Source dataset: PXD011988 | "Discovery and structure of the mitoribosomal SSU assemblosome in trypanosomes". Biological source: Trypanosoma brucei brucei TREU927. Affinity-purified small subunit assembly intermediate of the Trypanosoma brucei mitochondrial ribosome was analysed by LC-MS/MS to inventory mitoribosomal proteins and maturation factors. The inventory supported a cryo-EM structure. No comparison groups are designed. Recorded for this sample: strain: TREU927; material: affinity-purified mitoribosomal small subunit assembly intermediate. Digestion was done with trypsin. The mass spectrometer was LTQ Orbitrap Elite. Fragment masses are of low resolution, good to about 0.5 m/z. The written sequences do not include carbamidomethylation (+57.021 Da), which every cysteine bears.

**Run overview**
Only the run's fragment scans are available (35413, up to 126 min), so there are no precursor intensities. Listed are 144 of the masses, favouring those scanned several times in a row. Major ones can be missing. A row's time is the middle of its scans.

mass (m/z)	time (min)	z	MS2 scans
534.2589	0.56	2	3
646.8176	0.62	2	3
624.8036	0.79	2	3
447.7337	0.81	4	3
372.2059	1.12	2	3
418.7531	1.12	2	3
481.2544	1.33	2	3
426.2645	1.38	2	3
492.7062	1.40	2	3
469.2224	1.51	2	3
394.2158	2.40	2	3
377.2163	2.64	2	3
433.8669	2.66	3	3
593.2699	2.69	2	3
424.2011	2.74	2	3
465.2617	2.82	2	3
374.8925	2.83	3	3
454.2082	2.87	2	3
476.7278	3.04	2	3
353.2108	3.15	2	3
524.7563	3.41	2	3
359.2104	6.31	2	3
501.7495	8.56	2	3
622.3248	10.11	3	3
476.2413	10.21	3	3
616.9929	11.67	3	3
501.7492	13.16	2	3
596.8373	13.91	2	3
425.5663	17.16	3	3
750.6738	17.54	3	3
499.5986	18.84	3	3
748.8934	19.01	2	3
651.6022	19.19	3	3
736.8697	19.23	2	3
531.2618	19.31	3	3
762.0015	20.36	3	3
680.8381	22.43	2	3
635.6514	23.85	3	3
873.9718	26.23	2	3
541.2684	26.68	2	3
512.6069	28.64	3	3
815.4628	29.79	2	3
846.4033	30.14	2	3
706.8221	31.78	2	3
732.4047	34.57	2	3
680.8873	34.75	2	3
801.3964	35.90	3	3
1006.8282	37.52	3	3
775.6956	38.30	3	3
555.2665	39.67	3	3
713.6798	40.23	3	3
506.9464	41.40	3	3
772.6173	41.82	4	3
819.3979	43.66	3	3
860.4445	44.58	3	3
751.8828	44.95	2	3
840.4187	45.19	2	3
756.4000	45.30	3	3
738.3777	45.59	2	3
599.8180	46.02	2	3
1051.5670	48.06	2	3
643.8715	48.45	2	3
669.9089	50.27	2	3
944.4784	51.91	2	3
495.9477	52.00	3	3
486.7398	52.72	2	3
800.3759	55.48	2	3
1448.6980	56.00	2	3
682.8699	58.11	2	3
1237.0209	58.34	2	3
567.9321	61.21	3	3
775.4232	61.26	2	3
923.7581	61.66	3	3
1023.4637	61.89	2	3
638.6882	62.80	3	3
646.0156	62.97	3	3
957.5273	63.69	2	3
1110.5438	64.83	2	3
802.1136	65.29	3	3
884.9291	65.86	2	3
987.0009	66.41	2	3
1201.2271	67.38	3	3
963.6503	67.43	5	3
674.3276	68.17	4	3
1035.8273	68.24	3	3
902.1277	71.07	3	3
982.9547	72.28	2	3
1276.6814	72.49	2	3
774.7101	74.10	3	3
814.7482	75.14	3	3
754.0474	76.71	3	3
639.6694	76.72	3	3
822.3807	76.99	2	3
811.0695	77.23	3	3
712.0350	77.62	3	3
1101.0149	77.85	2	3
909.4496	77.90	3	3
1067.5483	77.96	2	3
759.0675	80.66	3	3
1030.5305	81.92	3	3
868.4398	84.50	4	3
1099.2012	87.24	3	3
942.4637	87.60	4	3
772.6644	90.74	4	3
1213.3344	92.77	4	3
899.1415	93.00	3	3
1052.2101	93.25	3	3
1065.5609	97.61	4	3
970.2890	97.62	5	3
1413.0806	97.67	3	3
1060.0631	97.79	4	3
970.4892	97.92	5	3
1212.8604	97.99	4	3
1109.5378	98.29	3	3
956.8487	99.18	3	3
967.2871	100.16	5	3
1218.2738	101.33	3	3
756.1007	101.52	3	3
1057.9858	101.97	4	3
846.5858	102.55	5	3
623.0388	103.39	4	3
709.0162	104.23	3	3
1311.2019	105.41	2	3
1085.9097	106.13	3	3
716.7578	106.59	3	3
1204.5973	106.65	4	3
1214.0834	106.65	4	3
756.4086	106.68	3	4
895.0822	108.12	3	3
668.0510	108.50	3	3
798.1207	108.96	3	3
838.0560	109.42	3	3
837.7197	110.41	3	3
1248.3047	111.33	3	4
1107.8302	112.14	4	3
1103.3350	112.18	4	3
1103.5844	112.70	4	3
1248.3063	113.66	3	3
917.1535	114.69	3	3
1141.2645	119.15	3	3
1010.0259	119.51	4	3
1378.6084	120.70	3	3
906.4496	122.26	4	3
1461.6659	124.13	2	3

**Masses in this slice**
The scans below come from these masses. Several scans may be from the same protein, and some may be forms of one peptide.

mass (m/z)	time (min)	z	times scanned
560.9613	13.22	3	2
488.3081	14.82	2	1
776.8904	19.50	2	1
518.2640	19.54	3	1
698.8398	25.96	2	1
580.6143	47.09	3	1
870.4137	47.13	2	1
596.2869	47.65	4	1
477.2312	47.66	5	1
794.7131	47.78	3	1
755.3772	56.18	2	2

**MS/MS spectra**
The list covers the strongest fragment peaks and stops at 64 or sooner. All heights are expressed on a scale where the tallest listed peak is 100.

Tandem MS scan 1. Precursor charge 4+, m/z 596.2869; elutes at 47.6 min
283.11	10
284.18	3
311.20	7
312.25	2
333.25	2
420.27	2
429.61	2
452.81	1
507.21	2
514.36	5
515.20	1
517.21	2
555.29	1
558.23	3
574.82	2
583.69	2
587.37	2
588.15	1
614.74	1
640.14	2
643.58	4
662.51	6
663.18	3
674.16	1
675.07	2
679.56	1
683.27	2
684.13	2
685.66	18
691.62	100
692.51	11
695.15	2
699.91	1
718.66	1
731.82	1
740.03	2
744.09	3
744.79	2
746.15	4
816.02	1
Fragment matches:
mz,ion
662.51,y16 3+
691.62,y17 3+ +S
311.20,b2 +FY
507.21,y3-NH3
685.66,y17-H2O 3+
283.11,a2
Likeliest peptide: FYSGSLESILHDTDRHYWR
Estimated probability: 90%

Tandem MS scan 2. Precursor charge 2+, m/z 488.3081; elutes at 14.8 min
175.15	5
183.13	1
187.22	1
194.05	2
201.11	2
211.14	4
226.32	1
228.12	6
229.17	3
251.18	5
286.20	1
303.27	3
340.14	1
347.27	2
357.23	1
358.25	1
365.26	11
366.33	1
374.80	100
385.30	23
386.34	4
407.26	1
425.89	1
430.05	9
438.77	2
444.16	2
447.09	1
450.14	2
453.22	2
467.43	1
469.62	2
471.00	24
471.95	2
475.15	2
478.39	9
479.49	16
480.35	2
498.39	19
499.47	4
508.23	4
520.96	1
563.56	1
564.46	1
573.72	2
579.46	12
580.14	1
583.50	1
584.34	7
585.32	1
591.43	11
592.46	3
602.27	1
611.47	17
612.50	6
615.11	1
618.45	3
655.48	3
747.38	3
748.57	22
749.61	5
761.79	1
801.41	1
Fragment matches:
mz,ion
175.15,y1 +R
385.30,y3 +PL
498.39,y4 +I
611.47,y5 +L
748.57,y6 +H
374.80,y6 2+
438.77,y7 2+ +Q
228.12,b2 +VQ
365.26,b3 +H
478.39,b4 +L
591.43,b5 +I
211.14,b2-NH3
479.49,parent-H2O 2+
366.33,b3 M+1
386.34,y3 M+1
499.47,y4 M+1
592.46,b5 M+1
612.50,y5 M+1
749.61,y6 M+1
Likeliest peptide: VQHLIPLR
Estimated probability: 99%

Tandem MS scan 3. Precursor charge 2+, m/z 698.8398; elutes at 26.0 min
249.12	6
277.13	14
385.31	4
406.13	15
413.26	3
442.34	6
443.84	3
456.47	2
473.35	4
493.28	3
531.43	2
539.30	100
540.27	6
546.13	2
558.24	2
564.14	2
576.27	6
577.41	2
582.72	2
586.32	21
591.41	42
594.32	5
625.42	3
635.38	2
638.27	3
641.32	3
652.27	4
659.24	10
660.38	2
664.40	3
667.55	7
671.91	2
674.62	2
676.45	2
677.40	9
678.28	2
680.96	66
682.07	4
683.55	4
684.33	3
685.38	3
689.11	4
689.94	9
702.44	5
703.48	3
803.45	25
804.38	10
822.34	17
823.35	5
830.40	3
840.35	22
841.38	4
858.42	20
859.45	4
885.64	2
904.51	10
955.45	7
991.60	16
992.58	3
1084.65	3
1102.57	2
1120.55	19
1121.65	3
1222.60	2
Fragment matches:
mz,ion
385.31,y3 +PIR
442.34,y4 +G
539.30,y5 +P
702.44,y6 +Y
803.45,y7 +T
904.51,y8 +T
991.60,y9 +S
1120.55,y10 +E
625.42,y11 2+ +E
277.13,b2 +FE
406.13,b3 +E
493.28,b4 +S
594.32,b5 +T
858.42,b7 +TY
955.45,b8 +P
1222.60,b11 +GPI
1102.57,y10-H2O
576.27,b5-H2O
677.40,b6-H2O
840.35,b7-H2O
249.12,a2
830.40,a7
689.94,parent-H2O 2+
540.27,y5 M+1
577.41,b5-H2O M+1
678.28,b6-H2O M+1
703.48,y6 M+1
804.38,y7 M+1
841.38,b7-H2O M+1
859.45,b7 M+1
992.58,y9 M+1
1121.65,y10 M+1
Likeliest peptide: FEESTTYPGPIR
Estimated probability: 99%

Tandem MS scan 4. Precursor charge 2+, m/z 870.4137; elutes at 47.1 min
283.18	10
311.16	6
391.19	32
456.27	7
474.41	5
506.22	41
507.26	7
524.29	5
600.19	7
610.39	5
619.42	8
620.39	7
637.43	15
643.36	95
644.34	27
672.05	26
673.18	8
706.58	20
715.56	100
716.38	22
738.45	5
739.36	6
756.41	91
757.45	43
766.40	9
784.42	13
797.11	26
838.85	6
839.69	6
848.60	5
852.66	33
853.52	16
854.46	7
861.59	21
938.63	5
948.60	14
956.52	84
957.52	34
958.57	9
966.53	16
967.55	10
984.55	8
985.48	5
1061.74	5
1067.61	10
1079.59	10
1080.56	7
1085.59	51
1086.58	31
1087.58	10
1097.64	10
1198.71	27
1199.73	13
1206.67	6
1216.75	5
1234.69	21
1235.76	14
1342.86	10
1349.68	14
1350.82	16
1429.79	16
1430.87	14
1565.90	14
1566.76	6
Fragment matches:
mz,ion
391.19,y3 +TDR
506.22,y4 +D
643.36,y5 +H
756.41,y6 +L
956.52,y8 +SI
1085.59,y9 +E
1198.71,y10 +L
1342.86,y12 +GS
672.05,y12 2+
1429.79,y13 +S
715.56,y13 2+
797.11,y14 2+ +Y
311.16,b2 +FY
784.42,b7
984.55,b9 +SI
1097.64,b10 +L
1234.69,b11 +H
1349.68,b12 +D
1565.90,b14 +TD
738.45,y6-H2O
739.36,y6-NH3
938.63,y8-H2O
1067.61,y9-H2O
706.58,y13-H2O 2+
524.29,b5-H2O
637.43,b6-H2O
766.40,b7-H2O
966.53,b9-H2O
1079.59,b10-H2O
1216.75,b11-H2O
283.18,a2
1206.67,a11
861.59,parent-H2O 2+
507.26,y4 M+1
644.34,y5 M+1
757.45,y6 M+1
957.52,y8 M+1
967.55,b9-H2O M+1
985.48,b9 M+1
1080.56,b10-H2O M+1
1086.58,y9 M+1
1199.73,y10 M+1
1235.76,b11 M+1
1430.87,y13 M+1
1566.76,b14 M+1
Likeliest peptide: FYSGSLESILHDTDR
Estimated probability: 99%

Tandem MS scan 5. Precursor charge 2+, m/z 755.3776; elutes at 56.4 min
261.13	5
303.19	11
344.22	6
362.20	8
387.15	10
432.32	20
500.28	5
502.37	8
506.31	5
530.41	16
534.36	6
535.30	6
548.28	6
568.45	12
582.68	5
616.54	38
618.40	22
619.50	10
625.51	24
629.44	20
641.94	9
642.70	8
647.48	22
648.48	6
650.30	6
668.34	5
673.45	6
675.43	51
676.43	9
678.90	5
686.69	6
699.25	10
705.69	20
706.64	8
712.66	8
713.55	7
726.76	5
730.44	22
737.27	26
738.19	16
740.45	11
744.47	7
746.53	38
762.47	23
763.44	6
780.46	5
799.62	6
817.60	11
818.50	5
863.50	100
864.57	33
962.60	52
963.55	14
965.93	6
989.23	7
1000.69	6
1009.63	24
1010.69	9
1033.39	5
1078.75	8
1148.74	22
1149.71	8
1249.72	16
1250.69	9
Fragment matches:
mz,ion
303.19,y2 +QR
432.32,y3 +E
618.40,y4 +W
675.43,y5 +G
762.47,y6 +S
863.50,y7 +T
962.60,y8 +V
1148.74,y9 +W
1249.72,y10 +T
625.51,y10 2+
699.25,y11 2+ +F
261.13,b2 +IF
362.20,b3 +T
548.28,b4 +W
647.48,b5 +V
1078.75,b9
744.47,y6-H2O
616.54,y10-H2O 2+
344.22,b3-H2O
530.41,b4-H2O
629.44,b5-H2O
730.44,b6-H2O
817.60,b7-H2O
746.53,parent-H2O 2+
648.48,b5 M+1
676.43,y5 M+1
763.44,y6 M+1
818.50,b7-H2O M+1
864.57,y7 M+1
963.55,y8 M+1
1149.71,y9 M+1
1250.69,y10 M+1
Likeliest peptide: IFTWVTSGWEQR
Estimated probability: 99%

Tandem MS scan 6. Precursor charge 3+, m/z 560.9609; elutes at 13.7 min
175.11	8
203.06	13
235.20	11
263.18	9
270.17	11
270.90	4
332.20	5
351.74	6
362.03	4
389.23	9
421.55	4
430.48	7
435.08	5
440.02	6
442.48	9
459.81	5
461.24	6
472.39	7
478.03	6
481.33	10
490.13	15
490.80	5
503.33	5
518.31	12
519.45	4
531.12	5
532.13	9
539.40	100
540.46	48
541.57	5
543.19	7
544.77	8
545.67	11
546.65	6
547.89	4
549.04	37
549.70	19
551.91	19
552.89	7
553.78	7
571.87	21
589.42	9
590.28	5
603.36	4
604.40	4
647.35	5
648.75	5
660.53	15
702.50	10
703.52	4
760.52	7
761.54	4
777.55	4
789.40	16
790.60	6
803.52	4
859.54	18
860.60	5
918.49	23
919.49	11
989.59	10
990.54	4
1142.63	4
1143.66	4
Relative to scan 3, the neutral mass is about 284.20 Da heavier. Shared peaks include scan 3's y4, y5, y6 and y7. Moved by the same mass: that scan's b4 to 777.55 (b6 here), b7 to 1142.63 (b9 here).
Fragment matches:
mz,ion
175.11,y1 +R
442.48,y4 +GPI
539.40,y5 +P
702.50,y6 +Y
351.74,y6 2+
803.52,y7 +T
777.55,b6
389.23,b6 2+
440.02,b7 2+ +T
490.13,b8 2+ +T
1142.63,b9 +Y
571.87,b9 2+
551.91,y10-H2O 2+
760.52,b6-NH3
481.33,b8-H2O 2+
270.17,y2-H2O or y5 2+
540.46,y5 M+1
703.52,y6 M+1
Likeliest peptide: KRFEESTTYPGPIR
Estimated probability: 99%

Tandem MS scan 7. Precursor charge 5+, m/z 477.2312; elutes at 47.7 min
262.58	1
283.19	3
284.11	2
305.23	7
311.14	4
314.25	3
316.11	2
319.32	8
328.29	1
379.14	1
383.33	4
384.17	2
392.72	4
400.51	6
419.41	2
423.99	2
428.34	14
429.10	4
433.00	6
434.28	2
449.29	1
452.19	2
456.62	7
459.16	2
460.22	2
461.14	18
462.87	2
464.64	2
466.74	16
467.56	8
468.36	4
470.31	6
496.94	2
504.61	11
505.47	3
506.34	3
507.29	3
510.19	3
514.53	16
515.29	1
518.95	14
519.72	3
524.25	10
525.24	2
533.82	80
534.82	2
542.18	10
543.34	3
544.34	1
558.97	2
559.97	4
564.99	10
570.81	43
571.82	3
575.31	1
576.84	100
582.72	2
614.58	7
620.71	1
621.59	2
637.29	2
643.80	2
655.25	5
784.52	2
Fragment matches:
mz,ion
524.25,y3 +YWR
466.74,y6 2+ +DRH
504.61,y11 3+
533.82,y12 3+ +S
576.84,y13 3+ +E
311.14,b2 +FY
542.18,b5 +SGS
655.25,b6 +L
570.81,y13-H2O 3+
283.19,a2
525.24,y3 M+1
543.34,b5 M+1
Likeliest peptide: FYSGSLESILHDTDRHYWR
Estimated probability: 99%

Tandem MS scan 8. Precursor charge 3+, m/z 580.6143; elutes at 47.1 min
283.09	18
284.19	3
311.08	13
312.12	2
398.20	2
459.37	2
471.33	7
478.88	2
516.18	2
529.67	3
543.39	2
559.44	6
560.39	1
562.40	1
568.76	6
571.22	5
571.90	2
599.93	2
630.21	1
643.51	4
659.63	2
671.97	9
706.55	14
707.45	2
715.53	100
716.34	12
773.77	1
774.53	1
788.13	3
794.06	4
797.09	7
Same neutral mass as scan 4, in a different charge state and at about the same time. Recurring here: that scan's b2, y12 2+, y13 2+ and y14 2+.
Fragment matches:
mz,ion
543.39,y9 2+
671.97,y12 2+ +GSL
715.53,y13 2+ +S
797.09,y14 2+ +Y
311.08,b2 +FY
706.55,y13-H2O 2+
283.09,a2
Likeliest peptide: FYSGSLESILHDTDR
Estimated probability: 99%

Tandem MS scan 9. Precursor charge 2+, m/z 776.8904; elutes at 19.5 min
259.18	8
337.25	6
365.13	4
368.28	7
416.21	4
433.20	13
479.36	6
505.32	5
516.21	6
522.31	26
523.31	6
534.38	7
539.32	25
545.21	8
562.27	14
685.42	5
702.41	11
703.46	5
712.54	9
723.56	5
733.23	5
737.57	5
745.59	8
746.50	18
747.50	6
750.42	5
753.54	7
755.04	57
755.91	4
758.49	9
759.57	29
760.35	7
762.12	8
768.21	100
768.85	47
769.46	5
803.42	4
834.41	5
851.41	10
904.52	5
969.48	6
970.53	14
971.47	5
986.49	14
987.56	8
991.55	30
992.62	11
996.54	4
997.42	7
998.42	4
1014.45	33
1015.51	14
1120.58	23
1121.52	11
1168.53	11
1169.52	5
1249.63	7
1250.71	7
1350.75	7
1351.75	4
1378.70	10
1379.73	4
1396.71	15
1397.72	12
Relative to scan 6, this peptide measures about 128.09 Da lighter. The peaks in common include scan 6's y5, y6 and y7. Moved by the same mass: scan 6's b9 to 1014.45 (b8 here).
Fragment matches:
mz,ion
539.32,y5
702.41,y6 +Y
803.42,y7 +T
904.52,y8 +T
991.55,y9 +S
1120.58,y10 +E
1249.63,y11 +E
1396.71,y12 +F
433.20,b3 +RFE
562.27,b4 +E
750.42,b6 +ST
851.41,b7 +T
1014.45,b8 +Y
1168.53,b10 +PG
1378.70,b12 +PI
368.28,y3-NH3
522.31,y5-NH3
685.42,y6-NH3
416.21,b3-NH3
545.21,b4-NH3
834.41,b7-NH3
996.54,b8-H2O
997.42,b8-NH3
534.38,a4
986.49,a8
1350.75,a12
768.21,parent-H2O 2+
768.85,parent-NH3 2+
523.31,y5-NH3 M+1
703.46,y6 M+1
992.62,y9 M+1
998.42,b8-NH3 M+1
1015.51,b8 M+1
1121.52,y10 M+1
1169.52,b10 M+1
1250.71,y11 M+1
1397.72,y12 M+1
Likeliest peptide: RFEESTTYPGPIR
Estimated probability: 99%

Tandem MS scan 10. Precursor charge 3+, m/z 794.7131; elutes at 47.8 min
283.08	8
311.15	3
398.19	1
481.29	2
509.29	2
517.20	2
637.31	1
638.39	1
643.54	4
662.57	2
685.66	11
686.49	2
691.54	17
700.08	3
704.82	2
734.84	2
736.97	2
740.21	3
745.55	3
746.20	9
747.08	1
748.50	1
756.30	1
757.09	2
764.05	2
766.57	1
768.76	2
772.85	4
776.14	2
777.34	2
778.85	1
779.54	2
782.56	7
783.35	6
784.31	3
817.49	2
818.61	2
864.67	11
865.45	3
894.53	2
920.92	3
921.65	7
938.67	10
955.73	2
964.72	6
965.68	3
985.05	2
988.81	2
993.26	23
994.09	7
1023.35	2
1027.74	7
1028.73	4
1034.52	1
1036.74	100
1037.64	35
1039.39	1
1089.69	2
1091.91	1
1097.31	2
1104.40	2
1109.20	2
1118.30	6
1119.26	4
Relative to scan 8, the neutral mass is about 642.30 Da heavier. Recurring here: scan 8's b2. Moved by the same mass, divided by the ion's charge: scan 8's y9 2+ to 864.67 (y13 2+ here), y12 2+ to 993.26 (y16 2+ here), y13 2+ to 1036.74 (y17 2+ here), y14 2+ to 1118.30 (y18 2+ here).
Fragment matches:
mz,ion
817.49,y5
700.08,y10 2+
864.67,y13 2+ +ESI
964.72,y15 2+ +SL
993.26,y16 2+ +G
1036.74,y17 2+ +S
1118.30,y18 2+ +Y
311.15,b2 +FY
283.08,a2
685.66,y17-H2O 3+ or y17-NH3 3+
691.54,y17 3+ or y10-NH3 2+
Likeliest peptide: FYSGSLESILHDTDRHYWR
Estimated probability: 99%

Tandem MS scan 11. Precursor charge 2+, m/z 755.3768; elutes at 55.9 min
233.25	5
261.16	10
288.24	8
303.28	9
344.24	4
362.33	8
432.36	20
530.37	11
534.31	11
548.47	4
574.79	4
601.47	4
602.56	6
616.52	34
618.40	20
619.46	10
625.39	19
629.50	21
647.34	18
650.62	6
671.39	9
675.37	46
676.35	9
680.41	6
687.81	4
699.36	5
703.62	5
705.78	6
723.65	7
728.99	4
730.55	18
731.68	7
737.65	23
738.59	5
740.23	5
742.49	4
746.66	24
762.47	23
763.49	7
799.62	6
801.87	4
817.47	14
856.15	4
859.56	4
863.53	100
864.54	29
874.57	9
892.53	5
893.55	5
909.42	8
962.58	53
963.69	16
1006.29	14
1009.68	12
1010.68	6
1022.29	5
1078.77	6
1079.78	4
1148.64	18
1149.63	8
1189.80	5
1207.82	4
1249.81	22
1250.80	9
The same precursor as scan 5. Shared peaks include scan 5's y4, y5, y6, y7, y8, y9, y10 and y10 2+.
Fragment matches:
mz,ion
303.28,y2 +QR
432.36,y3 +E
618.40,y4 +W
675.37,y5 +G
762.47,y6 +S
863.53,y7 +T
962.58,y8 +V
1148.64,y9 +W
574.79,y9 2+
1249.81,y10 +T
625.39,y10 2+
261.16,b2 +IF
362.33,b3 +T
548.47,b4 +W
647.34,b5 +V
892.53,b8 +TSG
1078.77,b9 +W
1207.82,b10 +E
616.52,y10-H2O 2+
344.24,b3-H2O
530.37,b4-H2O
629.50,b5-H2O
730.55,b6-H2O
817.47,b7-H2O
874.57,b8-H2O
1189.80,b10-H2O
233.25,a2
746.66,parent-H2O 2+
676.35,y5 M+1
731.68,b6-H2O M+1
763.49,y6 M+1
864.54,y7 M+1
963.69,y8 M+1
1079.78,b9 M+1
1149.63,y9 M+1
1250.80,y10 M+1
Likeliest peptide: IFTWVTSGWEQR
Estimated probability: 99%

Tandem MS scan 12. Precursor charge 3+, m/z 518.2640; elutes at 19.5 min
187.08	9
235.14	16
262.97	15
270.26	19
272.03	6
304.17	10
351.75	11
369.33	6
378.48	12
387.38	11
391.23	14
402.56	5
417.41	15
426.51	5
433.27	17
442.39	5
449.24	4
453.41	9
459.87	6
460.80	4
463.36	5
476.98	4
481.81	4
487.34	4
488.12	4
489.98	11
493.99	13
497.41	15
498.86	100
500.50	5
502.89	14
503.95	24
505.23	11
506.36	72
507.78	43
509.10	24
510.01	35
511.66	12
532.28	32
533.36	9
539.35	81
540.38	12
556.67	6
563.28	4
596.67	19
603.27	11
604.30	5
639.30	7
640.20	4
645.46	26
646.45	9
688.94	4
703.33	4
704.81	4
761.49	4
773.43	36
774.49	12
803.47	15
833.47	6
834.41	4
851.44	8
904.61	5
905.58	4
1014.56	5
The same neutral mass as scan 9, at another charge and at about the same time. Recurring here: scan 9's b3, b7, b8, y5, y7 and y8.
Fragment matches:
mz,ion
442.39,y4
539.35,y5 +P
351.75,y6 2+ +Y
803.47,y7 +T
402.56,y7 2+
904.61,y8 +T
304.17,b2 +RF
433.27,b3 +E
851.44,b7
426.51,b7 2+
1014.56,b8 +Y
507.78,b8 2+
833.47,b7-H2O
417.41,b7-H2O 2+
498.86,b8-H2O 2+
270.26,y2-H2O or y5 2+
540.38,y5 M+1
Likeliest peptide: RFEESTTYPGPIR
Estimated probability: 98%

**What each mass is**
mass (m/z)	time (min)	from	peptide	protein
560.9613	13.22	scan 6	KRFEESTTYPGPIR	Tb03.48O8.680
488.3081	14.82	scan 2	VQHLIPLR	Tb03.48O8.680
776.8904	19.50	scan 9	RFEESTTYPGPIR	Tb03.48O8.680
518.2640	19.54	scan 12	RFEESTTYPGPIR	Tb03.48O8.680
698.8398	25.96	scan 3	FEESTTYPGPIR	Tb03.48O8.680
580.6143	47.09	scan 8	FYSGSLESILHDTDR	Tb03.48O8.680
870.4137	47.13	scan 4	FYSGSLESILHDTDR	Tb03.48O8.680
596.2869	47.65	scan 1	FYSGSLESILHDTDRHYWR	Tb03.48O8.680
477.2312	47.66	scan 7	FYSGSLESILHDTDRHYWR	Tb03.48O8.680
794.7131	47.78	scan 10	FYSGSLESILHDTDRHYWR	Tb03.48O8.680
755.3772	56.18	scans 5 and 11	IFTWVTSGWEQR	Tb03.48O8.680

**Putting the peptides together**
- Scans 1, 2, 3, 4, 5, 6, 7, 8, 9, 10, 11 and 12: 7 peptides of Ubiquitin-like domain-containing protein (Tb03.48O8.680, Q582T9). These scans cover residues 26-39, 48-66, 74-81 and 86-97 of its 228 residues.